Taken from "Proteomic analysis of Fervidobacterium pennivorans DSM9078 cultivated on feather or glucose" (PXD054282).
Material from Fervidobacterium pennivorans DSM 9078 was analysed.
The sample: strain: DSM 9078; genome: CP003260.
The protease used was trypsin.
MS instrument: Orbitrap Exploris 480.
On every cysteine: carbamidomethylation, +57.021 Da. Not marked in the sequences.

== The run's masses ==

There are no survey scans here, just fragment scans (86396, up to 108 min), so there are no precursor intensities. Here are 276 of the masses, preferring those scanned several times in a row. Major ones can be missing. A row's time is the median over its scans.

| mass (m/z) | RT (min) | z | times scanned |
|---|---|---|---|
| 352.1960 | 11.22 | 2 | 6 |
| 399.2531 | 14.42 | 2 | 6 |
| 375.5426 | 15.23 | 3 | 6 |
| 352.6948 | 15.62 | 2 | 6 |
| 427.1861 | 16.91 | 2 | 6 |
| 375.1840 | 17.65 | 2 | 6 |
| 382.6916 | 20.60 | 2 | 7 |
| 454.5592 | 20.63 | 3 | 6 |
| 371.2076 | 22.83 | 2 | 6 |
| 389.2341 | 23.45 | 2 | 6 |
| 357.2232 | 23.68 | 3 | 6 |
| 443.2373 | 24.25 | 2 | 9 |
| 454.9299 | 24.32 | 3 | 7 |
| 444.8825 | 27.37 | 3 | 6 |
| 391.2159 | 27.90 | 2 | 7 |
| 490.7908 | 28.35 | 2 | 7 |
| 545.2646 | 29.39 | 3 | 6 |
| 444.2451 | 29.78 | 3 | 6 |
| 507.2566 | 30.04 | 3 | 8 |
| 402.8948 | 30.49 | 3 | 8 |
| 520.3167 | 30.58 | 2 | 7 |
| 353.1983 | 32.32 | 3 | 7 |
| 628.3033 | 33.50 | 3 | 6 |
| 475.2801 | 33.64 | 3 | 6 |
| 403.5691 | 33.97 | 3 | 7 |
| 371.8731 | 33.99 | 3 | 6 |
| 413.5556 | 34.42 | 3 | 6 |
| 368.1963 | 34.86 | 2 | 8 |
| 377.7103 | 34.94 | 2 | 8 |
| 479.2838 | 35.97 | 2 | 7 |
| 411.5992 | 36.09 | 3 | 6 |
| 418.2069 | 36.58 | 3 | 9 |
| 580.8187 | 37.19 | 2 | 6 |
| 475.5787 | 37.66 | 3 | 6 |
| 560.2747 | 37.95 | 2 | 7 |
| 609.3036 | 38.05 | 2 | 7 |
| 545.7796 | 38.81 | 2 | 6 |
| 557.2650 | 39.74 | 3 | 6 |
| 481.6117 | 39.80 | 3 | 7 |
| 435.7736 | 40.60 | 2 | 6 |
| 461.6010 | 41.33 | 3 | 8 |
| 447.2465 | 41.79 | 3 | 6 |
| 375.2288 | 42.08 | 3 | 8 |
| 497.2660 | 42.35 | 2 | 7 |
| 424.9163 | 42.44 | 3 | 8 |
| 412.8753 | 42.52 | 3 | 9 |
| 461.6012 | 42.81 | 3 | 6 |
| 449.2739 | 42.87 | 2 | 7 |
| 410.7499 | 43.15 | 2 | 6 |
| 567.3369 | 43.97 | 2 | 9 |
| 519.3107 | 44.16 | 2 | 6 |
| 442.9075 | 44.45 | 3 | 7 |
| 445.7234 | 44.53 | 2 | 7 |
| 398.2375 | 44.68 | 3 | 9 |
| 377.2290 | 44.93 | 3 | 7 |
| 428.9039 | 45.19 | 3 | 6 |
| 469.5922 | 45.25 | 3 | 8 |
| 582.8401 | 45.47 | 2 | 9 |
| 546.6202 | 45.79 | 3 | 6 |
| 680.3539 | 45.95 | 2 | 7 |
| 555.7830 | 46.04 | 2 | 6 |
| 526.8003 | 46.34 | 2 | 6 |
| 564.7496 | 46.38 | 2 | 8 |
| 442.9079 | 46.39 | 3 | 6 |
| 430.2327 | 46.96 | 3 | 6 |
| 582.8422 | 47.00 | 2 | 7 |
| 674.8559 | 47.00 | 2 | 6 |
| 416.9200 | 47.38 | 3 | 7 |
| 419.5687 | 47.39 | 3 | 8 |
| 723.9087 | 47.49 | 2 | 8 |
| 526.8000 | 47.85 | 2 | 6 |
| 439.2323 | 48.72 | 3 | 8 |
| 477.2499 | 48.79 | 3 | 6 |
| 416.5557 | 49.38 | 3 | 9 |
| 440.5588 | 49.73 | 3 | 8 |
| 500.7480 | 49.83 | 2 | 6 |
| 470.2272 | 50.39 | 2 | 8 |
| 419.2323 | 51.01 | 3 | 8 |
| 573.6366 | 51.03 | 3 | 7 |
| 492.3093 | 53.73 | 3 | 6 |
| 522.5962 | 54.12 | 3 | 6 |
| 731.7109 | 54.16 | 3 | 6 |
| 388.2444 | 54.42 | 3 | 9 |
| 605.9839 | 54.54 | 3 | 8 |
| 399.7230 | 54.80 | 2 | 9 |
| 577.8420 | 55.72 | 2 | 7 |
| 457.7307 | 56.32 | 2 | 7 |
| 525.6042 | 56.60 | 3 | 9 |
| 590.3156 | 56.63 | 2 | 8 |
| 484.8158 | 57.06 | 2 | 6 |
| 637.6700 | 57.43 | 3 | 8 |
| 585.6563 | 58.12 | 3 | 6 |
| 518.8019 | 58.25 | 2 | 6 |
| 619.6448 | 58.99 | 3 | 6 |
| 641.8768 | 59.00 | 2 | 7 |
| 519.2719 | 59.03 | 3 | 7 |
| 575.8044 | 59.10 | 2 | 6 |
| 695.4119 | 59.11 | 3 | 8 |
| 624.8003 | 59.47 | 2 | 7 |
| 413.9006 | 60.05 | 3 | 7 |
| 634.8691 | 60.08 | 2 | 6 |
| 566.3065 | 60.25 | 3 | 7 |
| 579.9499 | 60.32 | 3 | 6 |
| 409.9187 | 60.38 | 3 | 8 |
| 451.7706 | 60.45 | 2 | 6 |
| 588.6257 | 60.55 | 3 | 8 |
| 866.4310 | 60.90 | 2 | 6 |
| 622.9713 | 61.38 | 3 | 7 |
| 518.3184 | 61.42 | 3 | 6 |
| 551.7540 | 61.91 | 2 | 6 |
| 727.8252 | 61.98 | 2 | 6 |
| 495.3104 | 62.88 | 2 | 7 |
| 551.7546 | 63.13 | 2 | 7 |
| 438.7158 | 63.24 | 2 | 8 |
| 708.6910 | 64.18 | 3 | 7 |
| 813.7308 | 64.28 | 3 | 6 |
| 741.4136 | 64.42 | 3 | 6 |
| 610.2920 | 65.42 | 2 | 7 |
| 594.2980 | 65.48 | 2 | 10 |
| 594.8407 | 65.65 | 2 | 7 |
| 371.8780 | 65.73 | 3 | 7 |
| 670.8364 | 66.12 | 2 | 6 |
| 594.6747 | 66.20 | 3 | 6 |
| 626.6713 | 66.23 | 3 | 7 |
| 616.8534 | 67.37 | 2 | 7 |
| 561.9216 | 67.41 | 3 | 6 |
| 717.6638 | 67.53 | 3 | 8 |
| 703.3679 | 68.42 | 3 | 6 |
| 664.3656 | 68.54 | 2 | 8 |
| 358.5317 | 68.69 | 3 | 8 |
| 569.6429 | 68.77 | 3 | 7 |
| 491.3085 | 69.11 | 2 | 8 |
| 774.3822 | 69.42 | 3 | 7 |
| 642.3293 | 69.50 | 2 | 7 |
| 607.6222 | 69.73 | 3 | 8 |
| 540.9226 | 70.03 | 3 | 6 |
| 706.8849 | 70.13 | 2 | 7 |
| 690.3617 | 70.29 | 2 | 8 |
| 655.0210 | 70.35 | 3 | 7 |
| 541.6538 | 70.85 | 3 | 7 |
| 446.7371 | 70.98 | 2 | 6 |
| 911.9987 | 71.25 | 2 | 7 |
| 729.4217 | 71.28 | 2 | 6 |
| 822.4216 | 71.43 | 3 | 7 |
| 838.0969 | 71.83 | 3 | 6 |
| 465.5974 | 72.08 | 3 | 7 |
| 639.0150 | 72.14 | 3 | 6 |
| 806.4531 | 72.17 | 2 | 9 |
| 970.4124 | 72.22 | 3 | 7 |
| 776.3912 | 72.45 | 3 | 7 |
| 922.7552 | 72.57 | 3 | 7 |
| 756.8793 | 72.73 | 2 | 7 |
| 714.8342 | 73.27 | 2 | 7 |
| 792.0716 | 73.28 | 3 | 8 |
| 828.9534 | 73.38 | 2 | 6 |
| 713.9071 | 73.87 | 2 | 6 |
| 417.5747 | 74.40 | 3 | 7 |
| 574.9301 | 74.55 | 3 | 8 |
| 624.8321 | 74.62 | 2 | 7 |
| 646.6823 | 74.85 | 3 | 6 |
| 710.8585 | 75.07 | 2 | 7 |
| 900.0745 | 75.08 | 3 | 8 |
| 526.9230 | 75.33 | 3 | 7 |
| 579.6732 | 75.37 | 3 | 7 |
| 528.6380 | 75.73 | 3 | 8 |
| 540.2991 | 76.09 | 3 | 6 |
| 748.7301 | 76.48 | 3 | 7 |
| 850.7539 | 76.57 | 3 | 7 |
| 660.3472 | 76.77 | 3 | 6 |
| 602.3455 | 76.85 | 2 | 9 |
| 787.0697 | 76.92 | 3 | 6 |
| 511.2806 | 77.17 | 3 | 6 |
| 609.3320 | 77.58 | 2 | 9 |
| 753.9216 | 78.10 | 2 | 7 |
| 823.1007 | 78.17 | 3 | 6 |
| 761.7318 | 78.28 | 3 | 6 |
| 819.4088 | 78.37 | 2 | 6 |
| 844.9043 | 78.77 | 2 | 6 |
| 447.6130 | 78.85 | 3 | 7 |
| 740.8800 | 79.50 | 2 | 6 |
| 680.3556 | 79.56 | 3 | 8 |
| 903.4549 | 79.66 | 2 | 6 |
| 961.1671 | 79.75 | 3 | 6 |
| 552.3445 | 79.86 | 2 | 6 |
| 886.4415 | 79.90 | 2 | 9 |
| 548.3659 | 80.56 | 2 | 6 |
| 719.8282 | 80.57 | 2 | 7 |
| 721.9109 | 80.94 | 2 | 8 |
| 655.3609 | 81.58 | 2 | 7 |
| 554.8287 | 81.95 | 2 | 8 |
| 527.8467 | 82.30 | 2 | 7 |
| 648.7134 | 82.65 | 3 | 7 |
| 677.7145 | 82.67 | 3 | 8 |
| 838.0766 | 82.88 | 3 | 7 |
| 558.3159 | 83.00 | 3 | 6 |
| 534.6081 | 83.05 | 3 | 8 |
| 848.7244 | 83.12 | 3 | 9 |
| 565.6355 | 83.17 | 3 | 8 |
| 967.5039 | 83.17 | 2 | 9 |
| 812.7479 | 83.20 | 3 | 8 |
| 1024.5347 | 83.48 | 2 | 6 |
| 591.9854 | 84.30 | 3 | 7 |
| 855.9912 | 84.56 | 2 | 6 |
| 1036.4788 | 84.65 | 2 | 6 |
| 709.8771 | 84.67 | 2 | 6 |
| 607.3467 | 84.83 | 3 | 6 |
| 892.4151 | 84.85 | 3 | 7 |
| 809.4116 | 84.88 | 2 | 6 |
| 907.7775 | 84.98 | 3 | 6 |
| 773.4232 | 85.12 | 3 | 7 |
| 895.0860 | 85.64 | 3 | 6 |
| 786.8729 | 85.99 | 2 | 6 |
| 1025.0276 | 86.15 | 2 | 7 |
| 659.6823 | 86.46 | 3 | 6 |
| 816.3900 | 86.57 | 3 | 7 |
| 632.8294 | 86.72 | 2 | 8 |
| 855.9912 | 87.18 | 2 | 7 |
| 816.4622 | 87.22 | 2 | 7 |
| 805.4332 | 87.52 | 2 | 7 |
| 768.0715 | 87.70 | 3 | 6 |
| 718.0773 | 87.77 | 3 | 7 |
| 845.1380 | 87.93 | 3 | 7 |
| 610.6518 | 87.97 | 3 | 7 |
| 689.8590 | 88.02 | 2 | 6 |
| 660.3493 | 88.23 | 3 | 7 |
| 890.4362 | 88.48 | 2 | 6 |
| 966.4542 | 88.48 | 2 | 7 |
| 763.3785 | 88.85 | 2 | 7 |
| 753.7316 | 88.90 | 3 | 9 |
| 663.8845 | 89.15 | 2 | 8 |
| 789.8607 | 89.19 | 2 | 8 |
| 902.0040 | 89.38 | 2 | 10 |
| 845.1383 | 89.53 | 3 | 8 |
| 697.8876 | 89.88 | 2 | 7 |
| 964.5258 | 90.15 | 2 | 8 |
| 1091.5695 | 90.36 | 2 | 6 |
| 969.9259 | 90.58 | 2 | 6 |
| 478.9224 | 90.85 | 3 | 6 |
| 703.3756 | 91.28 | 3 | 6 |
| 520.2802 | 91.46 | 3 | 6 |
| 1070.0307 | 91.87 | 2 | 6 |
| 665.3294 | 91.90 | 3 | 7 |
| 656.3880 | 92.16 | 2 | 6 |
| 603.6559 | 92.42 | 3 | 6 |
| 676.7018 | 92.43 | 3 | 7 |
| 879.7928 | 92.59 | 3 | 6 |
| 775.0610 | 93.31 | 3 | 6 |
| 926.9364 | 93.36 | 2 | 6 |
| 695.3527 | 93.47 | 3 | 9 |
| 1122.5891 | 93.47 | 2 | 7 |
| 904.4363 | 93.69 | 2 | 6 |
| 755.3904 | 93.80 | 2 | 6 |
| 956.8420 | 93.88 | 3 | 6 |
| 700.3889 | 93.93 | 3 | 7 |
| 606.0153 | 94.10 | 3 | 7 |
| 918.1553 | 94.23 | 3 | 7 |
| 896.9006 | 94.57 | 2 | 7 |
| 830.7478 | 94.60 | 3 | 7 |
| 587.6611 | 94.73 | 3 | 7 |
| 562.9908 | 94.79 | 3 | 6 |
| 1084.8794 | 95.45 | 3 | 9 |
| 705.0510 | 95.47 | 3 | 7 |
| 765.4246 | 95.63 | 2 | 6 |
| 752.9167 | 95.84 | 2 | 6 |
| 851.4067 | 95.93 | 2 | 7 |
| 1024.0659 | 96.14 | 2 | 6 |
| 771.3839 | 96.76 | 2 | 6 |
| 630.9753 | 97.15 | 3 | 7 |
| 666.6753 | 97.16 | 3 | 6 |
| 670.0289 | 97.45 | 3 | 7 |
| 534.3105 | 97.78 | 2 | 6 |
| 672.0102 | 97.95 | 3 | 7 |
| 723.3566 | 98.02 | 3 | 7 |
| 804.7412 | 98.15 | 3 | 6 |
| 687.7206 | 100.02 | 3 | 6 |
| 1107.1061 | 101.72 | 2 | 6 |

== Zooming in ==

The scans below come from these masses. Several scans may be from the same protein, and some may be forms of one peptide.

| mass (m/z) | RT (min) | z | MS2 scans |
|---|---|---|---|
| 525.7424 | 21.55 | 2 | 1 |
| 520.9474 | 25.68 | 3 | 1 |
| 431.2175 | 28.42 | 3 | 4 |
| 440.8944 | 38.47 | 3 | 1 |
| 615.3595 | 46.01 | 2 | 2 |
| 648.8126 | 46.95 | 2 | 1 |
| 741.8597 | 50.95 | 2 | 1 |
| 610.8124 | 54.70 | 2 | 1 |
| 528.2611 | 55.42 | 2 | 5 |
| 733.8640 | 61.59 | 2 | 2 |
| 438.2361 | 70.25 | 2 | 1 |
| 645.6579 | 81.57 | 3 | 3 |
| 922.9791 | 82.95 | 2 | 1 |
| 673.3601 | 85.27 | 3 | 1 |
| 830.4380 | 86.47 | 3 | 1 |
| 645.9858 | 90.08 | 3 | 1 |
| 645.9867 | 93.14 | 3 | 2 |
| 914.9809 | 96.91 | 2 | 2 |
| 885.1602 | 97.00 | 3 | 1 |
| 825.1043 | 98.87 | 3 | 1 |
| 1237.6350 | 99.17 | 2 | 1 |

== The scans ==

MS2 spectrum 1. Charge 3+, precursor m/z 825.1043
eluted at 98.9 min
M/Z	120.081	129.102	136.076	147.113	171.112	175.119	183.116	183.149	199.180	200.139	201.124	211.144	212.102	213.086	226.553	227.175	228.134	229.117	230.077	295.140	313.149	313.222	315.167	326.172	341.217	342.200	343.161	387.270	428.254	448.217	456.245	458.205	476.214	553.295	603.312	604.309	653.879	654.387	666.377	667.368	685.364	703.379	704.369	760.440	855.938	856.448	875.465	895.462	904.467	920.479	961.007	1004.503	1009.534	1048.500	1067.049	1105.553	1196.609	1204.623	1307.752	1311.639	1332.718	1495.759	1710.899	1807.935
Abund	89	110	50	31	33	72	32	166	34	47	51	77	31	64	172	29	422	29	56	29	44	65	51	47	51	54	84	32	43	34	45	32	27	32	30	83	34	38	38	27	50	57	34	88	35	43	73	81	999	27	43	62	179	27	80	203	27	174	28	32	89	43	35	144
Labelled peaks: imm(Y) at 136.076 | internal-GL at 171.112 | y1 at 175.119 | internal-PI-CO at 183.149 | internal-LL-CO at 199.180 | a3 at 200.139 | internal-VT at 201.124 | internal-PI at 211.144 | internal-PGG at 212.102 | internal-DP at 213.086 | internal-LL at 227.175 | b3 at 228.134 | internal-LD at 229.117 | internal-PGGT at 313.149 | a4 at 313.222 | internal-LDP at 326.172 | b4 at 341.217 | internal-LLD at 342.200 | y3 at 387.270 | b5 at 456.245 | internal-PGGTY at 476.214 | b6 at 553.295 | internal-PGGTYK at 604.309 | b7 at 666.377 | y6 at 760.440 | y15^2 at 855.938 | y7 at 875.465 | y16-H2O^2 at 895.462 | y16^2 at 904.467 | y17^2 at 961.007 | y8 at 1004.503 | y18^2 at 1009.534 | y19^2 at 1067.049 | y9 at 1105.553 | y10 at 1204.623 | y11 at 1332.718 | y16 at 1807.935
Putative peptide: GGLLDPIPGGTYKVTEDMLEVLR 0.99
From: Probable butyrate kinase (buk, H9UAE4)

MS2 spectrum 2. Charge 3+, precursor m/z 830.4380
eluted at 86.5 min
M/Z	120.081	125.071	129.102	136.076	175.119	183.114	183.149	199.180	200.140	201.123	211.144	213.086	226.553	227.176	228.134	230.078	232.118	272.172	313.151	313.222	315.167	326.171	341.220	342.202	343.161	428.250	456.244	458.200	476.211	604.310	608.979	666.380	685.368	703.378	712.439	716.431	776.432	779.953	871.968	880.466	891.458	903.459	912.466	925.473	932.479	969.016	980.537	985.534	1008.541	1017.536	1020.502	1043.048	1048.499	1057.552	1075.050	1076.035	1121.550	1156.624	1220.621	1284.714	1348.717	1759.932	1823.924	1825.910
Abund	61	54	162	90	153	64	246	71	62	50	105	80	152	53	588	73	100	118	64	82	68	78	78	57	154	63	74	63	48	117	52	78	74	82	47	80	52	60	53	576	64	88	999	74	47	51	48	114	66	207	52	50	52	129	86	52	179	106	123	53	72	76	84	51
Against scan 1, this peptide measures about 16.00 Da heavier. Recurring here: scan 1's b3, b4, b5, b7 and y1. Moved by the same mass: scan 1's y6 to 776.432, y7 to 891.458, y8 to 1020.502, y9 to 1121.550, y10 to 1220.621.
Labelled peaks: imm(Y) at 136.076 | y1 at 175.119 | internal-VT-H2O at 183.114 | internal-PI-CO at 183.149 | internal-LL-CO at 199.180 | a3 at 200.140 | internal-VT at 201.123 | internal-PI at 211.144 | internal-DP at 213.086 | internal-LL at 227.176 | b3 at 228.134 | internal-PGGT at 313.151 | a4 at 313.222 | internal-LDP at 326.171 | b4 at 341.220 | internal-LLD at 342.202 | a5 at 428.250 | b5 at 456.244 | internal-PGGTY at 476.211 | internal-PGGTYK at 604.310 | b7 at 666.380 | y6-CH4SO at 712.439 | y6 at 776.432 | y16-CH4SO^2 at 880.466 | y7 at 891.458 | y16-H2O^2 at 903.459 | y16^2 at 912.466 | y17^2 at 969.016 | y18-CH4SO^2 at 985.534 | y18-H2O^2 at 1008.541 | y18^2 at 1017.536 | y8 at 1020.502 | y19-CH4SO^2 at 1043.048 | y9-CH4SO at 1057.552 | y19^2 at 1075.050 | y9 at 1121.550 | y10-CH4SO at 1156.624 | y10 at 1220.621 | y11-CH4SO at 1284.714 | y11 at 1348.717 | y16-CH4SO at 1759.932 | y16 at 1823.924
Putative peptide: GGLLDPIPGGTYKVTEDM(ox)LEVLR 0.99
From: Probable butyrate kinase (buk, H9UAE4)

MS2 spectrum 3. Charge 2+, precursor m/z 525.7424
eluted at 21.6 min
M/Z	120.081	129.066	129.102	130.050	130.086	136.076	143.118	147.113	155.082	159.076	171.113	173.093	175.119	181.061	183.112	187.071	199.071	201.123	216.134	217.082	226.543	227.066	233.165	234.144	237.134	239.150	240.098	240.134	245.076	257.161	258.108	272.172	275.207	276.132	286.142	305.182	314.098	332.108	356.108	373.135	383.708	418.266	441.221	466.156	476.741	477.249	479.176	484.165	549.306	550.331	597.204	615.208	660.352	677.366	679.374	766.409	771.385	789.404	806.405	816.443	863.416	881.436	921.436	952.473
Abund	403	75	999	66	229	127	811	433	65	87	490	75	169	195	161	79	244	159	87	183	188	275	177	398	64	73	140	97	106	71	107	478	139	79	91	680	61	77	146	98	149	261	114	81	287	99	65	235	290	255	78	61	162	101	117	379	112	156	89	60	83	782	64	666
Labelled peaks: y1-H2O at 129.102 | y1-NH3 at 130.086 | y1 at 147.113 | y4-NH3^2 at 201.123 | y2-H2O at 216.134 | a2 at 217.082 | b2-H2O at 227.066 | y2 at 234.144 | b2 at 245.076 | y3 at 305.182 | b3-H2O at 356.108 | internal-DEQ at 373.135 | y4 at 418.266 | b4-H2O at 484.165 | y5 at 549.306 | b5-H2O at 615.208 | y6 at 677.366 | y7 at 806.405 | y8 at 921.436
Putative peptide: EDEQMIASK 0.99
From: Probable butyrate kinase (buk, H9UAE4)

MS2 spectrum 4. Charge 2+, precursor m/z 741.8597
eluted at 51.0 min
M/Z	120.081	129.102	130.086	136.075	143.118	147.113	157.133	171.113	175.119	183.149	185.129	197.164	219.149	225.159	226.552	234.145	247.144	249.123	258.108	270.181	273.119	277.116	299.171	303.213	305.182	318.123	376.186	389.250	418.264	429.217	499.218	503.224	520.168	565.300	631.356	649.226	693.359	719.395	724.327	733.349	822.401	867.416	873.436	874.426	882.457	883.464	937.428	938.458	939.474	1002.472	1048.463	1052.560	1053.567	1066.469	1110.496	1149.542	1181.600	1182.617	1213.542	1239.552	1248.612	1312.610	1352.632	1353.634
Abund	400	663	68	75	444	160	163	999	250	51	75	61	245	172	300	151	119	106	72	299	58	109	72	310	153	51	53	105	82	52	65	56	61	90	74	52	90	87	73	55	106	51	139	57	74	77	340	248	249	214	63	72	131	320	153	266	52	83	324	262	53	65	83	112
Against scan 3, this peptide measures about 432.23 Da heavier. Recurring here: that scan's y1, y2, y3 and y4.
Labelled peaks: imm(F) at 120.081 | y1-H2O at 129.102 | y1-NH3 at 130.086 | a2 at 143.118 | y1 at 147.113 | internal-IA-CO at 157.133 | b2 at 171.113 | internal-IA at 185.129 | internal-VF-CO at 219.149 | y2 at 234.145 | internal-VF at 247.144 | internal-FE-CO at 249.123 | internal-EQ at 258.108 | b3 at 270.181 | internal-FE at 277.116 | y3 at 305.182 | internal-VFE at 376.186 | y4 at 418.264 | internal-DEQM(ox) at 520.168 | y5 at 565.300 | y6 at 693.359 | precursor-NH3^2 at 733.349 | y7 at 822.401 | y8-CH4SO at 873.436 | y8 at 937.428 | y9-CH4SO at 1002.472 | y9-H2O at 1048.463 | y9 at 1066.469 | y10-CH4SO at 1149.542 | y10 at 1213.542 | y11-CH4SO at 1248.612 | y11 at 1312.610
Putative peptide: VAVFEDEQM(ox)IASK 0.99
From: Probable butyrate kinase (buk, H9UAE4)

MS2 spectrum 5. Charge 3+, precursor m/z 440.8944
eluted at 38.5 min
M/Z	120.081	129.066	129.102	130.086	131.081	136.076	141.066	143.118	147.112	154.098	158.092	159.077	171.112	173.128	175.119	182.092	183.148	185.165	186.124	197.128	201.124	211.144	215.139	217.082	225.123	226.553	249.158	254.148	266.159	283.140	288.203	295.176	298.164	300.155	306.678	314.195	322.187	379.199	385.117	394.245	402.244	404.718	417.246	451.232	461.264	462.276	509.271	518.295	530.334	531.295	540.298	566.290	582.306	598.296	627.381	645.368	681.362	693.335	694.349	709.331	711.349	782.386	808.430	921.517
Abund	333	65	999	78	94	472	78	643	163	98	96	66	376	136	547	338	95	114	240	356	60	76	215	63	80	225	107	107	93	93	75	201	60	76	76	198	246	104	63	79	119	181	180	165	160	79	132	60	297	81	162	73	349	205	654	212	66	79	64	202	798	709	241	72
Labelled peaks: imm(F) at 120.081 | y1-NH3 at 158.092 | y1 at 175.119 | b2 at 266.159 | b5^2 at 298.164 | y2 at 322.187 | y3 at 451.232 | b4-H2O at 462.276 | y4 at 598.296 | y5-NH3 at 709.331
Putative peptide: HKLTDQFEFR 0.99
From: Probable butyrate kinase (buk, H9UAE4)

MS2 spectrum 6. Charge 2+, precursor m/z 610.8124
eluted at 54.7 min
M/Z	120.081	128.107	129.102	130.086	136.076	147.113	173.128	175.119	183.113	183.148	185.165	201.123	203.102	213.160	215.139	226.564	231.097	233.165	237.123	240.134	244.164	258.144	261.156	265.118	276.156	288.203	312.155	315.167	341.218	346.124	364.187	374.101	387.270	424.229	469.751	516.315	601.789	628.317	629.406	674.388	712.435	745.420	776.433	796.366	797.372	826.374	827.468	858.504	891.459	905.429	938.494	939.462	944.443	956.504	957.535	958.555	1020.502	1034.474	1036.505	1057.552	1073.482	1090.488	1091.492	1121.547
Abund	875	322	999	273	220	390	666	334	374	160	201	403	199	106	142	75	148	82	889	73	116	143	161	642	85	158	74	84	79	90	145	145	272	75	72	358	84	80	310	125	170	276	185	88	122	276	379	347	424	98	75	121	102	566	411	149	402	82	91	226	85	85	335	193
Relative to scan 2, this peptide measures about 1268.68 Da lighter. The peaks in common include scan 2's y1, y6, y7, y8 and y9.
Labelled peaks: a2 at 173.128 | y1 at 175.119 | b2-H2O at 183.113 | b2 at 201.123 | y2 at 288.203 | b3-H2O at 312.155 | internal-TED at 346.124 | y3 at 387.270 | y4 at 516.315 | y6-CH4SO at 712.435 | y6 at 776.433 | y7 at 891.459 | y8-CH4SO at 956.504 | y8 at 1020.502 | y9-CH4SO at 1057.552 | y9 at 1121.547
Putative peptide: VTEDM(ox)LEVLR 0.99
From: Probable butyrate kinase (buk, H9UAE4)

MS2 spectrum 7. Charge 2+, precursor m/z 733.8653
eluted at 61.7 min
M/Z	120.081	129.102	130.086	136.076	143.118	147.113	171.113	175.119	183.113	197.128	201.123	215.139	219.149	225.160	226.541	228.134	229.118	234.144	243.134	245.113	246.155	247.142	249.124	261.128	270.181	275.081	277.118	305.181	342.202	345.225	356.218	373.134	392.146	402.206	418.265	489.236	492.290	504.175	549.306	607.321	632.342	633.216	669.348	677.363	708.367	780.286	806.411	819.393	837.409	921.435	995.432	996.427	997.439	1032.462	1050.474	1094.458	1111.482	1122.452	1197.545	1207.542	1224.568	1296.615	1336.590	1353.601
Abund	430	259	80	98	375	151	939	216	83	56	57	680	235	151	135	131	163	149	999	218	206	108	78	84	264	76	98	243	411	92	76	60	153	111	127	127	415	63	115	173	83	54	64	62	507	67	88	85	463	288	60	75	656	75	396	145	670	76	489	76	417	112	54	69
Compared with scan 4, the neutral mass is about 15.99 Da lighter. Recurring here: that scan's b2, b3, y1, y2, y3 and y4. Shifted by that mass: that scan's y5 to 549.306, y6 to 677.363, y7 to 806.411, y8 to 921.435, y9 to 1050.474.
Labelled peaks: imm(F) at 120.081 | y1-H2O at 129.102 | y1-NH3 at 130.086 | a2 at 143.118 | y1 at 147.113 | b2 at 171.113 | y2 at 234.144 | b3 at 270.181 | y3 at 305.181 | internal-DEQ at 373.134 | internal-FED at 392.146 | y4 at 418.265 | internal-DEQM at 504.175 | y5 at 549.306 | y6 at 677.363 | y7 at 806.411 | y8 at 921.435 | y9-H2O at 1032.462 | y9 at 1050.474 | y10 at 1197.545 | y11 at 1296.615
Putative peptide: VAVFEDEQMIASK 0.99
From: Probable butyrate kinase (buk, H9UAE4)

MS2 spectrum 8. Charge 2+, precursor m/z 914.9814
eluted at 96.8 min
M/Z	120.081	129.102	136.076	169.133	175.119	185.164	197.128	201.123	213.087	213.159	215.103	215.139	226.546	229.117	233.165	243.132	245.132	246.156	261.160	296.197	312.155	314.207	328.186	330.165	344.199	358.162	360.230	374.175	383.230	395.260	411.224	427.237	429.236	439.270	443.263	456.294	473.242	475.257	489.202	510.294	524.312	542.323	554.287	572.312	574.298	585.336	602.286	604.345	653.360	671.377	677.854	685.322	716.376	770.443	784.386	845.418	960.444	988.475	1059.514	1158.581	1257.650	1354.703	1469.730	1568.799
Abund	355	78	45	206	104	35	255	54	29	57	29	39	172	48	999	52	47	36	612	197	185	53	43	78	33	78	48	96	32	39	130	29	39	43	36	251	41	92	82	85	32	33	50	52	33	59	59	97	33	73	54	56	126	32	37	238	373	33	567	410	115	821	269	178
Labelled peaks: imm(F) at 120.081 | internal-PV-CO at 169.133 | y1 at 175.119 | internal-IV-CO at 185.164 | internal-PV at 197.128 | internal-DP at 213.087 | internal-IV at 213.159 | internal-VD at 215.103 | a2 at 233.165 | y2 at 246.156 | b2 at 261.160 | internal-PVV at 296.197 | internal-VDP at 312.155 | internal-IVD at 328.186 | b3 at 360.230 | internal-VDPV at 411.224 | y4-NH3 at 439.270 | y4 at 456.294 | b4 at 475.257 | internal-PVVVD at 510.294 | b5 at 572.312 | y5 at 585.336 | b6-H2O at 653.360 | b6 at 671.377 | y12^2 at 677.854 | y6 at 716.376 | b7 at 770.443 | y7 at 845.418 | y8 at 960.444 | y9 at 1059.514 | y10 at 1158.581 | y11 at 1257.650 | y12 at 1354.703 | y13 at 1469.730 | y14 at 1568.799
Putative peptide: FIVDPVVVDEMEPLAR 0.99
From: Probable butyrate kinase (buk, H9UAE4)

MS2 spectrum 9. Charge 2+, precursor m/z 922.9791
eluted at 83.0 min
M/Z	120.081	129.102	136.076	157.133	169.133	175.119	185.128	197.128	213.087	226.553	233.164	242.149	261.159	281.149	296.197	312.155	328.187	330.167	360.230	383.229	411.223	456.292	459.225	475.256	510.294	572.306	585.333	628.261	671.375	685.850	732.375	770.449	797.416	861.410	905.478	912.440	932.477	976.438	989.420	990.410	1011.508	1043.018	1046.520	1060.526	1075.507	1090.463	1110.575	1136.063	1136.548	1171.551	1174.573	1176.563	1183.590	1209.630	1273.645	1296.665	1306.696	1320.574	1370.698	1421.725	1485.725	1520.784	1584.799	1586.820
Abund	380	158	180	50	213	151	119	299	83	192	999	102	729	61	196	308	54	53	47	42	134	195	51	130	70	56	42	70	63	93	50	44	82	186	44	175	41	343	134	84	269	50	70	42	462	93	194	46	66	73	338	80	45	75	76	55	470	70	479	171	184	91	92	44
Compared with scan 8, this peptide measures about 16.00 Da heavier. The peaks in common include scan 8's b3, b4, b5, b6, b7, y1, y4 and y5. Moved by the same mass: scan 8's y6 to 732.375, y7 to 861.410, y8 to 976.438, y9 to 1075.507, y10 to 1174.573.
Labelled peaks: imm(F) at 120.081 | internal-LA-CO at 157.133 | internal-PV-CO at 169.133 | y1 at 175.119 | internal-LA at 185.128 | internal-PV at 197.128 | internal-DP at 213.087 | a2 at 233.164 | b2 at 261.159 | internal-PVV at 296.197 | internal-VDP at 312.155 | internal-IVD at 328.187 | b3 at 360.230 | internal-VDPV at 411.223 | y4 at 456.292 | b4 at 475.256 | internal-PVVVD at 510.294 | b5 at 572.306 | y5 at 585.333 | b6 at 671.375 | y12^2 at 685.850 | y6 at 732.375 | b7 at 770.449 | y7-CH4SO at 797.416 | y7 at 861.410 | y8-CH4SO at 912.440 | y8 at 976.438 | y9-CH4SO at 1011.508 | y9 at 1075.507 | y10-CH4SO at 1110.575 | y10 at 1174.573 | y11 at 1273.645 | y12-CH4SO at 1306.696 | y12 at 1370.698 | y13-CH4SO at 1421.725 | y13 at 1485.725 | y14-CH4SO at 1520.784 | y14 at 1584.799
Putative peptide: FIVDPVVVDEM(ox)EPLAR 0.99
From: Probable butyrate kinase (buk, H9UAE4)

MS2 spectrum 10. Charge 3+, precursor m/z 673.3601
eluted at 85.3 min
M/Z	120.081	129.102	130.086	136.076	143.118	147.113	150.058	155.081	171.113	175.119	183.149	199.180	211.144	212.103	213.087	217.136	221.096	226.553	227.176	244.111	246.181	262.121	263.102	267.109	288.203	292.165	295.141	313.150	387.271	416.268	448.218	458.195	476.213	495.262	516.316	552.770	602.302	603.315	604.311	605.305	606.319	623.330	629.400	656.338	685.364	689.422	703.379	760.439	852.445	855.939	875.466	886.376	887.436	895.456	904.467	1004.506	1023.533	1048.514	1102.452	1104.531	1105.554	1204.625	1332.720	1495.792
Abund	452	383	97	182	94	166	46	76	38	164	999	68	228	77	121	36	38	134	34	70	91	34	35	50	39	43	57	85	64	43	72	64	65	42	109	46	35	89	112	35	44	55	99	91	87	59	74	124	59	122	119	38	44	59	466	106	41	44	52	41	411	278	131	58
Compared with scan 1, this peptide measures about 455.23 Da lighter. The peaks in common include scan 1's y6, y7, y8, y9, y10, y11, y15^2 and y16^2. Shifted by that mass: scan 1's b7 to 211.144 (b2 here).
Labelled peaks: imm(Y) at 136.076 | internal-PG at 155.081 | y1 at 175.119 | a2 at 183.149 | b2 at 211.144 | internal-PGG at 212.103 | y2 at 288.203 | internal-YK at 292.165 | internal-PGGT at 313.150 | y3 at 387.271 | internal-PGGTY at 476.213 | y4 at 516.316 | y16^3 at 603.315 | internal-PGGTYK at 604.311 | y5 at 629.400 | y6 at 760.439 | y15^2 at 855.939 | y7 at 875.466 | y16-H2O^2 at 895.456 | y16^2 at 904.467 | y8 at 1004.506 | y9 at 1105.554 | y10 at 1204.625 | y11 at 1332.720 | y12 at 1495.792
Putative peptide: PIPGGTYKVTEDMLEVLR 0.99
From: Probable butyrate kinase (buk, H9UAE4)

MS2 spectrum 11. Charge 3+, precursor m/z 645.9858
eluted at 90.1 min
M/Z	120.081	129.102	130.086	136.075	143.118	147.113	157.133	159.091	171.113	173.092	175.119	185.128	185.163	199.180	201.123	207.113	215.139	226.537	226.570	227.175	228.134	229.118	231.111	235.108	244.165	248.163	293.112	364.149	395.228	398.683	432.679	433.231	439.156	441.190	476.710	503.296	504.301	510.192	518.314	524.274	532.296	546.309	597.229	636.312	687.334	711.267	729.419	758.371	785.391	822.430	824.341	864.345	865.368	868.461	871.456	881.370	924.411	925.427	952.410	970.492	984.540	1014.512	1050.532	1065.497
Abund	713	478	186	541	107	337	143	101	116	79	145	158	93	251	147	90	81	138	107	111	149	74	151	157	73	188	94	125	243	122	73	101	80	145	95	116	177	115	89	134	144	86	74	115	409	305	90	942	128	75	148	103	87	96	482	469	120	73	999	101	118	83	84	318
Labelled peaks: imm(F) at 120.081 | y1-H2O at 129.102 | y1-NH3 at 130.086 | imm(Y) at 136.075 | internal-LG-CO at 143.118 | y1 at 147.113 | internal-AL-CO at 157.133 | internal-LG at 171.113 | internal-AL at 185.128 | internal-LI-CO at 199.180 | internal-AY-CO at 207.113 | internal-LI at 227.175 | internal-NL at 228.134 | internal-AY at 235.108 | y2 at 248.163 | internal-YE at 293.112 | internal-AYE at 364.149 | y3 at 395.228 | b9-NH3^2 at 432.679 | b4 at 439.156 | b9^2 at 441.190 | b10^2 at 476.710 | b5 at 510.192 | y4 at 524.274 | b6 at 597.229 | y5 at 687.334 | b7 at 711.267 | y6 at 758.371 | b9-NH3 at 864.345 | y7 at 871.456 | b9 at 881.370 | a10 at 924.411 | b10 at 952.410 | y8 at 984.540 | b11 at 1065.497
Putative peptide: N(deam)GEHASNLGALIAYEFTK 0.90
From: Probable butyrate kinase (buk, H9UAE4)

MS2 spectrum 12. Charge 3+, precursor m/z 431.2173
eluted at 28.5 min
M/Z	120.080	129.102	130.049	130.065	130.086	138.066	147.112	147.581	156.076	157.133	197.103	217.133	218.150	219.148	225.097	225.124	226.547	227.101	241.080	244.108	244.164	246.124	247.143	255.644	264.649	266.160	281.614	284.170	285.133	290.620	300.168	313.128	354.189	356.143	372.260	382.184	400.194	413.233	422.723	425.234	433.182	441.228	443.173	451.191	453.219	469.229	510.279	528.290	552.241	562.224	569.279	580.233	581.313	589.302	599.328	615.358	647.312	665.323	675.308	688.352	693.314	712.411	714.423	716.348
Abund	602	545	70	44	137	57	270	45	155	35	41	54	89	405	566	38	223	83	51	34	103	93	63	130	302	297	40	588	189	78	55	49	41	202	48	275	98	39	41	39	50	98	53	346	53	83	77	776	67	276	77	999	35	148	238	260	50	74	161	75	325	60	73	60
Labelled peaks: imm(F) at 120.080 | y1-H2O at 129.102 | y1-NH3 at 130.086 | y1 at 147.112 | a2 at 197.103 | b2 at 225.097 | internal-PE at 227.101 | y4^2 at 264.649 | y2-H2O at 266.160 | b5-H2O^2 at 281.614 | y2 at 284.170 | internal-FH at 285.133 | b5^2 at 290.620 | y5^2 at 300.168 | internal-PEE at 356.143 | internal-PFH at 382.184 | b4-H2O at 433.182 | internal-SPEE at 443.173 | b4 at 451.191 | internal-APFH at 453.219 | internal-PEEL at 469.229 | y4-H2O at 510.279 | y4 at 528.290 | a5 at 552.241 | b5-H2O at 562.224 | y10-NH3^2 at 569.279 | b5 at 580.233 | y5 at 599.328 | a6 at 665.323 | b6-H2O at 675.308 | b6 at 693.314 | y6 at 712.411
Putative peptide: HSPEELAPFHK 0.99
From: Probable butyrate kinase (buk, H9UAE4)

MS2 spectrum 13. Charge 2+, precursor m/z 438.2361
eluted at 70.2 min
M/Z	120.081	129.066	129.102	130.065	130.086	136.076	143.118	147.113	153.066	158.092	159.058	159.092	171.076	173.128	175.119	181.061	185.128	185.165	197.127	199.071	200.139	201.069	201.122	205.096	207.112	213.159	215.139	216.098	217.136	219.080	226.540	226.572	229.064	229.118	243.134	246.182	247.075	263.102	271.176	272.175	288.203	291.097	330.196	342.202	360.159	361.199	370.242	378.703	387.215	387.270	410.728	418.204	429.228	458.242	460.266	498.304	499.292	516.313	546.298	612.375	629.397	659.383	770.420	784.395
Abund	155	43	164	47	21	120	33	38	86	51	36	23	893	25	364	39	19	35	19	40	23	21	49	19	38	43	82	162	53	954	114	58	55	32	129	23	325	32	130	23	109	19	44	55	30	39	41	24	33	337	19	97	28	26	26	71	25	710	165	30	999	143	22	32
Relative to scan 10, this peptide measures about 1142.60 Da lighter. Recurring here: scan 10's y1, y2, y3, y4 and y5.
Labelled peaks: y1-NH3 at 158.092 | y1 at 175.119 | internal-VL-CO at 185.165 | internal-EV-CO at 201.122 | internal-VL at 213.159 | internal-LE-CO at 215.139 | a2 at 219.080 | b2-H2O at 229.064 | internal-EV at 229.118 | internal-LE at 243.134 | b2 at 247.075 | y2-NH3 at 271.176 | y2 at 288.203 | internal-LEV at 342.202 | b3 at 360.159 | y3-NH3 at 370.242 | y3 at 387.270 | precursor-H2O^2 at 429.228 | y4-H2O at 498.304 | y4-NH3 at 499.292 | y4 at 516.313 | y5-NH3 at 612.375 | y5 at 629.397
Putative peptide: DMLEVLR 0.99
From: Probable butyrate kinase (buk, H9UAE4)

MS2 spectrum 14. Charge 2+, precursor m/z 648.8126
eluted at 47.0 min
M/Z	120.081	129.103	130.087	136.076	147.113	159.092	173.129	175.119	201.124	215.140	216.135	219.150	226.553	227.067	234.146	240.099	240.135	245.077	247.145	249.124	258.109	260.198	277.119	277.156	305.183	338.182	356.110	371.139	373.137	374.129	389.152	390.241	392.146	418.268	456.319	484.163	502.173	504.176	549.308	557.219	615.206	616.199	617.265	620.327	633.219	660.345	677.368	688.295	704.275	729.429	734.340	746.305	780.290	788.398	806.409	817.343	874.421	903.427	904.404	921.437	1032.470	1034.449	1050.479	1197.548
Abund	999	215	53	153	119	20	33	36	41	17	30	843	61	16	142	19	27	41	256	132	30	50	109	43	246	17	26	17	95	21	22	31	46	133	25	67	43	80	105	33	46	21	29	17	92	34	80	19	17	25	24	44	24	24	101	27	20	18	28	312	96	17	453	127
Against scan 7, this peptide measures about 170.11 Da lighter. Shared peaks include that scan's y3, y4, y5, y6, y7, y8, y9 and y10.
Labelled peaks: imm(F) at 120.081 | y1-H2O at 129.103 | y1-NH3 at 130.087 | y1 at 147.113 | y2-H2O at 216.135 | a2 at 219.150 | internal-ED-H2O at 227.067 | y2 at 234.146 | internal-EQ-H2O at 240.099 | internal-ED at 245.077 | b2 at 247.145 | internal-FE-CO at 249.124 | internal-EQ at 258.109 | internal-FE at 277.119 | y3 at 305.183 | internal-EQM-H2O at 371.139 | internal-DEQ at 373.137 | internal-EQM at 389.152 | internal-FED at 392.146 | y4 at 418.268 | internal-DEQM at 504.176 | y5 at 549.308 | y6-NH3 at 660.345 | y6 at 677.368 | y7-H2O at 788.398 | y7 at 806.409 | y8-H2O at 903.427 | y8-NH3 at 904.404 | y8 at 921.437 | y9-H2O at 1032.470 | y9 at 1050.479 | y10 at 1197.548
Putative peptide: VFEDEQMIASK 0.99
From: Probable butyrate kinase (buk, H9UAE4)

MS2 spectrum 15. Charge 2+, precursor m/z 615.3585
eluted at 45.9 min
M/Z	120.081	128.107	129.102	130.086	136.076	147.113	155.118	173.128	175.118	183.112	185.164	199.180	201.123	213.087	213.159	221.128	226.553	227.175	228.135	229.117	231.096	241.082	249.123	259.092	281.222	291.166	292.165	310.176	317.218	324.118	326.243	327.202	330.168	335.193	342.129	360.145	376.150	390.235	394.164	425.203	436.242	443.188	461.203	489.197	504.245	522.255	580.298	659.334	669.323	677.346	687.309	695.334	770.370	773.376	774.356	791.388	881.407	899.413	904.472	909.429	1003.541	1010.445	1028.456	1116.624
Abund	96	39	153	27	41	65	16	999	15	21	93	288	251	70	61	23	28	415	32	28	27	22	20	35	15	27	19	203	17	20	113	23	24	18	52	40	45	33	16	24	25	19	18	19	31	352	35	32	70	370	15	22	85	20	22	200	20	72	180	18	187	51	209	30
Labelled peaks: y1-H2O at 129.102 | y1-NH3 at 130.086 | y1 at 147.113 | a2 at 199.180 | b2 at 227.175 | b3 at 326.243 | internal-VIN at 327.202 | y7-H2O^2 at 330.168 | y3 at 335.193 | y4 at 436.242 | y6 at 580.298 | y7-H2O at 659.334 | y7 at 677.346 | y8-H2O at 773.376 | y8-NH3 at 774.356 | y8 at 791.388 | y9 at 904.472 | y10 at 1003.541 | y11 at 1116.624
Putative peptide: ILVINPGSTSTK 0.99
From: Probable butyrate kinase (buk, H9UAE4)
Probable co-eluting peptide: TVEETFPDYK (2+, m/z 614.79): b2 at 201.123 | y2 at 310.176 | y3 at 425.203 | y4 at 522.255 | y5 at 669.323 | y6 at 770.370 | y7 at 899.413 | y8 at 1028.456

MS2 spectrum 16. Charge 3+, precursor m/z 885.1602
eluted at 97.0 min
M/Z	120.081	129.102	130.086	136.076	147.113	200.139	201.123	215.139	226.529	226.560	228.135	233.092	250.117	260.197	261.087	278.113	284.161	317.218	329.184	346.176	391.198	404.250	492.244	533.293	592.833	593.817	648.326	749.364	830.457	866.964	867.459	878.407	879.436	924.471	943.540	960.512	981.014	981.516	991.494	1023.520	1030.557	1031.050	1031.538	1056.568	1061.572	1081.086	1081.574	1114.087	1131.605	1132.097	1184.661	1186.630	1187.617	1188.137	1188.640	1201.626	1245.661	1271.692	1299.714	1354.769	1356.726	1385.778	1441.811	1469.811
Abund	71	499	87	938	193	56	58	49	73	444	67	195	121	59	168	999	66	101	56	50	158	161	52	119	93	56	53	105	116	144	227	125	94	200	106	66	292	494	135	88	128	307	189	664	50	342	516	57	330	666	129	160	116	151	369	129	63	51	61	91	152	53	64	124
Labelled peaks: imm(F) at 120.081 | y11^2 at 592.833 | b10^2 at 593.817 | b7 at 830.457 | b8 at 943.540 | y10 at 1056.568 | y11 at 1184.661 | b10 at 1186.630 | b11 at 1299.714 | y13 at 1354.769 | b12 at 1356.726 | a13 at 1441.811 | b13 at 1469.811
Putative peptide: ARIVENFLNEIGIKPEELSAVVGR 0.90
From: Probable butyrate kinase (buk, H9UAE4)
Probable co-eluting peptide: YNLTTVLDVERFPIIETDESGIK (3+, m/z 884.80): y1 at 147.113 | y2 at 260.197 | b2 at 278.113 | y3 at 317.218 | b3 at 391.198 | y4 at 404.250 | b4 at 492.244 | y5 at 533.293 | y7 at 749.364 | y8 at 878.407 | y9 at 991.494 | y11 at 1201.626

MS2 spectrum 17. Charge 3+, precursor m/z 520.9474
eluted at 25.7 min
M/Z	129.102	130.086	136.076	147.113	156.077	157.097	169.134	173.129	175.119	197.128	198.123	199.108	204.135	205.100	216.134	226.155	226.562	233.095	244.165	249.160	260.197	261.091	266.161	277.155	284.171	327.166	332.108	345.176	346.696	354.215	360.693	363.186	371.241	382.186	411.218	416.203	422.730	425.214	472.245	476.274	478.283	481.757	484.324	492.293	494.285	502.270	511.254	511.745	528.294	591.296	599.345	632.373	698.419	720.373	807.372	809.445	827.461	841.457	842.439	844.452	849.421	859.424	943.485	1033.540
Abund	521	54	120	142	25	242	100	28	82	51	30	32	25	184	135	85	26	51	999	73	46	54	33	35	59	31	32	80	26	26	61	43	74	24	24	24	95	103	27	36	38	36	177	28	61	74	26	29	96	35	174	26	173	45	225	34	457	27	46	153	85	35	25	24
Compared with scan 12, this peptide measures about 269.19 Da heavier. Recurring here: that scan's y1, y2 and y4. Moved by the same mass, divided by the ion's charge: scan 12's b2 to 494.285 (b4 here), b4 to 720.373 (b6 here), b5 to 849.421 (b7 here), b5^2 to 425.214 (b7^2 here).
Labelled peaks: y1-H2O at 129.102 | y1-NH3 at 130.086 | y1 at 147.113 | y2-H2O at 266.161 | y2 at 284.171 | b6^2 at 360.693 | b7-H2O^2 at 416.203 | b7^2 at 425.214 | b4-H2O at 476.274 | b8^2 at 481.757 | b4 at 494.285 | y4 at 528.294 | b6 at 720.373 | y7 at 841.457 | b7 at 849.421 | b9 at 1033.540
Putative peptide: LRHSPEELAPFHK 0.90
From: Probable butyrate kinase (buk, H9UAE4)

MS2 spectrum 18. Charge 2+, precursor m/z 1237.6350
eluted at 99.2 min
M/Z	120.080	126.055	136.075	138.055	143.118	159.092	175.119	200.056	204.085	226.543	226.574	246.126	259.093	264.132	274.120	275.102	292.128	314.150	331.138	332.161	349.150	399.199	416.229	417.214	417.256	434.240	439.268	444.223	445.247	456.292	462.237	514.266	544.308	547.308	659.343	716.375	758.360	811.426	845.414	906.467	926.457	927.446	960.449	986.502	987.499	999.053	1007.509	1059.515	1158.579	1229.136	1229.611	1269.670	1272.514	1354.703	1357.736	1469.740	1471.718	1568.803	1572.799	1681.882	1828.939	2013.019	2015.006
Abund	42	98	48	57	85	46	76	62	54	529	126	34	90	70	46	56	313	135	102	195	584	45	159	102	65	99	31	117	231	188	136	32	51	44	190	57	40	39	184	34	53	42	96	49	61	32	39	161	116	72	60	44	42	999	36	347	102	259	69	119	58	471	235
Against scan 8, this peptide measures about 645.31 Da heavier. Shared peaks include that scan's y6, y7, y8, y9, y10, y12, y13 and y14. Moved by the same mass: scan 8's b2 to 906.467 (b8 here).
Labelled peaks: imm(F) at 120.080 | imm(Y) at 136.075 | y1 at 175.119 | a2 at 264.132 | b2-H2O at 274.120 | b2-NH3 at 275.102 | b2 at 292.128 | internal-PSF-H2O at 314.150 | b3-H2O at 331.138 | internal-PSF at 332.161 | b3 at 349.150 | a4 at 434.240 | y4-NH3 at 439.268 | b4-H2O at 444.223 | internal-IPSF at 445.247 | y4 at 456.292 | b4 at 462.237 | internal-PSFIV at 544.308 | internal-PSFIVD at 659.343 | y6 at 716.375 | y7 at 845.414 | b8 at 906.467 | y8 at 960.449 | y9 at 1059.515 | y10 at 1158.579 | precursor-NH3^2 at 1229.136 | y12 at 1354.703 | y13 at 1469.740 | y14 at 1568.803 | y15 at 1681.882 | y16 at 1828.939 | y18 at 2013.019
Putative peptide: QYGIPSFIVDPVVVDEMEPLAR 0.99
From: Probable butyrate kinase (buk, H9UAE4)

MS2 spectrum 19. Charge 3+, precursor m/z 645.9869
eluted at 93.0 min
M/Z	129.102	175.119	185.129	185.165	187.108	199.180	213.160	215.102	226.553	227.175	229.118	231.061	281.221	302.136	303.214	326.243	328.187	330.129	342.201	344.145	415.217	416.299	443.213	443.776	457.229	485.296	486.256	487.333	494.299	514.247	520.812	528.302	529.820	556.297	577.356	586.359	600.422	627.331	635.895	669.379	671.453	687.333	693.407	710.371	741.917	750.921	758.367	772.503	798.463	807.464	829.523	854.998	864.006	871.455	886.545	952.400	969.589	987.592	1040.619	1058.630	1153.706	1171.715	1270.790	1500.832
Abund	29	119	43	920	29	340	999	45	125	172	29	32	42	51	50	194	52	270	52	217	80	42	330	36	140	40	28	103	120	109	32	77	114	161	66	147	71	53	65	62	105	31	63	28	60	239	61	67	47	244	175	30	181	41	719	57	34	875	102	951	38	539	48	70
Labelled peaks: y1-H2O at 129.102 | y9^2 at 528.302 | y5 at 687.333 | y6 at 758.367 | y7 at 871.455 | b10 at 952.400
Putative peptide: N(deam)GEHASNLGALIAYEFTK 0.25; or NGEHASN(deam)LGALIAYEFTK 0.15
From: Probable butyrate kinase (buk, H9UAE4), if the peptide is right

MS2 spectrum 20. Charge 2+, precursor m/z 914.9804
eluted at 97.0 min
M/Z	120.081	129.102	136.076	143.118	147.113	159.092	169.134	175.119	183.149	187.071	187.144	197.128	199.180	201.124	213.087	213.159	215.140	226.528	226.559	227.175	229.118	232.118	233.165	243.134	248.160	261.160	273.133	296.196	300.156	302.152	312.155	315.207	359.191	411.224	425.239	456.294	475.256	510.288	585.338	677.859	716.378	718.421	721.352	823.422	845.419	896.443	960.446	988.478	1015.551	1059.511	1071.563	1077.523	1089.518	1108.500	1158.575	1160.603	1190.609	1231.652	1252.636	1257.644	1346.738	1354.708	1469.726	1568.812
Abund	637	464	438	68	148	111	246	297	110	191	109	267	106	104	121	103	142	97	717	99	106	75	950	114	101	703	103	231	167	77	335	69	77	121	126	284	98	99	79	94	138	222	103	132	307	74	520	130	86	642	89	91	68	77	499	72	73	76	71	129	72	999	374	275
Same precursor as scan 8 and at about the same time. The peaks in common include that scan's y8, y9, y10, y11, y12, y12^2, y13 and y14.
Labelled peaks: imm(F) at 120.081 | internal-PV-CO at 169.134 | y1 at 175.119 | internal-PV at 197.128 | internal-DP at 213.087 | internal-IV at 213.159 | a2 at 233.165 | b2 at 261.160 | internal-PVV at 296.196 | internal-VDP at 312.155 | internal-VDPV at 411.224 | internal-IVDP at 425.239 | y4 at 456.294 | b4 at 475.256 | y5 at 585.338 | y12^2 at 677.859 | y6 at 716.378 | y7 at 845.419 | y8 at 960.446 | y9 at 1059.511 | y10 at 1158.575 | y11 at 1257.644 | y12 at 1354.708 | y13 at 1469.726 | y14 at 1568.812
Putative peptide: FIVDPVVVDEMEPLAR 0.99
From: Probable butyrate kinase (buk, H9UAE4)

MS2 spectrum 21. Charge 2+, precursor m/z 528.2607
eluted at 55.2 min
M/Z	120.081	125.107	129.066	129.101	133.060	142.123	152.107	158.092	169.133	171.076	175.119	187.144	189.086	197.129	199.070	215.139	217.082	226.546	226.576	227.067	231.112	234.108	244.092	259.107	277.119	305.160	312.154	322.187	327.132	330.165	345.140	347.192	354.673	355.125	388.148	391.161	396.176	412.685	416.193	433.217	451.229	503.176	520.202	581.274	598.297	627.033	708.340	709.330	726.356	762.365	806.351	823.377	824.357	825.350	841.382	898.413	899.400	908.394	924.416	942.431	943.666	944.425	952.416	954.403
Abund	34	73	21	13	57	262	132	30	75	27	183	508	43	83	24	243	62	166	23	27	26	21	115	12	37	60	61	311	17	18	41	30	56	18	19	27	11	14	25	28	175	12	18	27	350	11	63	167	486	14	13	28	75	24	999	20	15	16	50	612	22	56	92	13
Against scan 5, the neutral mass is about 265.15 Da lighter. Shared peaks include that scan's y1, y2, y3 and y4.
Labelled peaks: imm(F) at 120.081 | y1-NH3 at 158.092 | y1 at 175.119 | a2 at 187.144 | internal-TD-CO at 189.086 | b2-H2O at 197.129 | internal-TD-H2O at 199.070 | b2 at 215.139 | internal-TD at 217.082 | internal-DQ at 244.092 | internal-FE-H2O at 259.107 | internal-FE at 277.119 | y2-NH3 at 305.160 | b3-H2O at 312.154 | y2 at 322.187 | internal-TDQ-H2O at 327.132 | b3 at 330.165 | internal-TDQ at 345.140 | y5-H2O^2 at 354.673 | internal-DQF at 391.161 | y6-NH3^2 at 412.685 | y3-H2O at 433.217 | y3 at 451.229 | internal-DQFE at 520.202 | y4-NH3 at 581.274 | y4 at 598.297 | y5-H2O at 708.340 | y5-NH3 at 709.330 | y5 at 726.356 | y6-H2O at 823.377 | y6-NH3 at 824.357 | y6 at 841.382 | y7-H2O at 924.416 | y7 at 942.431
Putative peptide: LTDQFEFR 0.99
From: Probable butyrate kinase (buk, H9UAE4)

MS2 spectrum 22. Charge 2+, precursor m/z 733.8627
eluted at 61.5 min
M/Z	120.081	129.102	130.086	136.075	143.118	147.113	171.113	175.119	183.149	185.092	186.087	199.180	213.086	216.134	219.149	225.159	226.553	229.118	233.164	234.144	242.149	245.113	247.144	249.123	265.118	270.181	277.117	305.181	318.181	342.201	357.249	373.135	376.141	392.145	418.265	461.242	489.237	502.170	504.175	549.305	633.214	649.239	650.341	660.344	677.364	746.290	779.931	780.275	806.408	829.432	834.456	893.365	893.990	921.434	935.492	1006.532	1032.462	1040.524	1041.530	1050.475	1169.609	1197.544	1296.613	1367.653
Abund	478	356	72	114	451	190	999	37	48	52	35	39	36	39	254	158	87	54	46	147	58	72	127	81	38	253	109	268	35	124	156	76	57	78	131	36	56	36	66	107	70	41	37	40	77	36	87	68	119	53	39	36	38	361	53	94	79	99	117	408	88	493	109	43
The same precursor as scan 7 and at about the same time. The peaks in common include scan 7's y4, y5, y6, y7, y8, y9, y10 and y11.
Labelled peaks: imm(F) at 120.081 | y1-H2O at 129.102 | y1-NH3 at 130.086 | a2 at 143.118 | y1 at 147.113 | b2 at 171.113 | y2-H2O at 216.134 | internal-VF-CO at 219.149 | y2 at 234.144 | internal-VF at 247.144 | internal-FE-CO at 249.123 | b3 at 270.181 | internal-FE at 277.117 | y3 at 305.181 | internal-AVF at 318.181 | internal-DEQ at 373.135 | internal-FED at 392.145 | y4 at 418.265 | internal-DEQM at 504.175 | y5 at 549.305 | y6-NH3 at 660.344 | y6 at 677.364 | y7 at 806.408 | y8 at 921.434 | y9-H2O at 1032.462 | y9 at 1050.475 | y10 at 1197.544 | y11 at 1296.613 | y12 at 1367.653
Putative peptide: VAVFEDEQMIASK 0.99
From: Probable butyrate kinase (buk, H9UAE4)

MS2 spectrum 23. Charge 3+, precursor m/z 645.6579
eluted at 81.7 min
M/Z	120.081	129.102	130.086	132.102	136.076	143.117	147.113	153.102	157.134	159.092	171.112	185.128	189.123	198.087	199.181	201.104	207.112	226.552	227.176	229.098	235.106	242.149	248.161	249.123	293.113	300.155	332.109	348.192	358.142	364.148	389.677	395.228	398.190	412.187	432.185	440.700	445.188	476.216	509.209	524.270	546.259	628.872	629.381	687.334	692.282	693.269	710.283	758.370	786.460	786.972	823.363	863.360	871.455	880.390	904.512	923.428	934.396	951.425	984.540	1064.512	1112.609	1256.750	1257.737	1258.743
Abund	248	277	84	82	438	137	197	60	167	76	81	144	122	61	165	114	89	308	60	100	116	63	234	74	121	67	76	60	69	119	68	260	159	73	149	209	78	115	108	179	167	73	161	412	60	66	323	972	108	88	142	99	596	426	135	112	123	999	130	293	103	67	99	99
Compared with scan 11, the neutral mass is about 0.98 Da lighter. Recurring here: that scan's y1, y2, y3, y4, y5, y6, y7 and y8. Shifted by that mass, divided by the ion's charge: that scan's b5 to 509.209, b7 to 710.283, b9 to 880.390, b9^2 to 440.700, b10 to 951.425.
Labelled peaks: imm(F) at 120.081 | y1-H2O at 129.102 | y1-NH3 at 130.086 | imm(Y) at 136.076 | internal-LG-CO at 143.117 | y1 at 147.113 | internal-AL-CO at 157.134 | internal-LG at 171.112 | internal-AL at 185.128 | internal-LI-CO at 199.181 | internal-AY-CO at 207.112 | internal-LI at 227.176 | internal-AY at 235.106 | internal-LGA at 242.149 | y2 at 248.161 | internal-FT at 249.123 | internal-YE at 293.113 | internal-IAY at 348.192 | internal-AYE at 364.148 | y3 at 395.228 | b8^2 at 412.187 | b9-NH3^2 at 432.185 | b9^2 at 440.700 | b10^2 at 476.216 | b5 at 509.209 | y4 at 524.270 | y5 at 687.334 | b7 at 710.283 | y6 at 758.370 | b8 at 823.363 | b9-NH3 at 863.360 | y7 at 871.455 | b9 at 880.390 | a10 at 923.428 | b10-NH3 at 934.396 | b10 at 951.425 | y8 at 984.540 | b11 at 1064.512
Putative peptide: NGEHASNLGALIAYEFTK 0.99
From: Probable butyrate kinase (buk, H9UAE4)

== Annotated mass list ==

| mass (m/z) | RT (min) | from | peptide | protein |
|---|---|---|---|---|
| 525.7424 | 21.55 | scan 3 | EDEQMIASK | buk |
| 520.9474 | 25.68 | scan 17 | LRHSPEELAPFHK | buk |
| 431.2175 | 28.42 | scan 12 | HSPEELAPFHK | buk |
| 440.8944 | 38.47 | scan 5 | HKLTDQFEFR | buk |
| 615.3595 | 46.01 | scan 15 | ILVINPGSTSTK | buk |
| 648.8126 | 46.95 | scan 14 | VFEDEQMIASK | buk |
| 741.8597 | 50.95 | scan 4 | VAVFEDEQM(ox)IASK | buk |
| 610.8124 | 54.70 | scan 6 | VTEDM(ox)LEVLR | buk |
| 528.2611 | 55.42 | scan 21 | LTDQFEFR | buk |
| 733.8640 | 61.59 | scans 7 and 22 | VAVFEDEQMIASK | buk |
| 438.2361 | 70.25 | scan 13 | DMLEVLR | buk |
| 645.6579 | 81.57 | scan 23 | NGEHASNLGALIAYEFTK | buk |
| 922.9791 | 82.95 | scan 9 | FIVDPVVVDEM(ox)EPLAR | buk |
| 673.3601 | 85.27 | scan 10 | PIPGGTYKVTEDMLEVLR | buk |
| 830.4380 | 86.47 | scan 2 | GGLLDPIPGGTYKVTEDM(ox)LEVLR | buk |
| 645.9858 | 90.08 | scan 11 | N(deam)GEHASNLGALIAYEFTK | buk |
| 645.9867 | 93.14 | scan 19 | N(deam)GEHASNLGALIAYEFTK (only a guess) | buk, if the peptide is right |
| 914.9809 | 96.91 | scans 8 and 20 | FIVDPVVVDEMEPLAR | buk |
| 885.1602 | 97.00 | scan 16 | ARIVENFLNEIGIKPEELSAVVGR | buk |
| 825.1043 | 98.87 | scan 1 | GGLLDPIPGGTYKVTEDMLEVLR | buk |
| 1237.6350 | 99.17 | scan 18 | QYGIPSFIVDPVVVDEMEPLAR | buk |

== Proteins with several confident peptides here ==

- Scans 1, 2, 3, 4, 5, 6, 7, 8, 9, 10, 11, 12, 13, 14, 15, 16, 17, 18, 20, 21, 22 and 23: 16 peptides of Probable butyrate kinase (buk, H9UAE4). These scans cover residues 3-27, 29-96 and 100-139 of its 361 residues. Scan 19 may belong here too.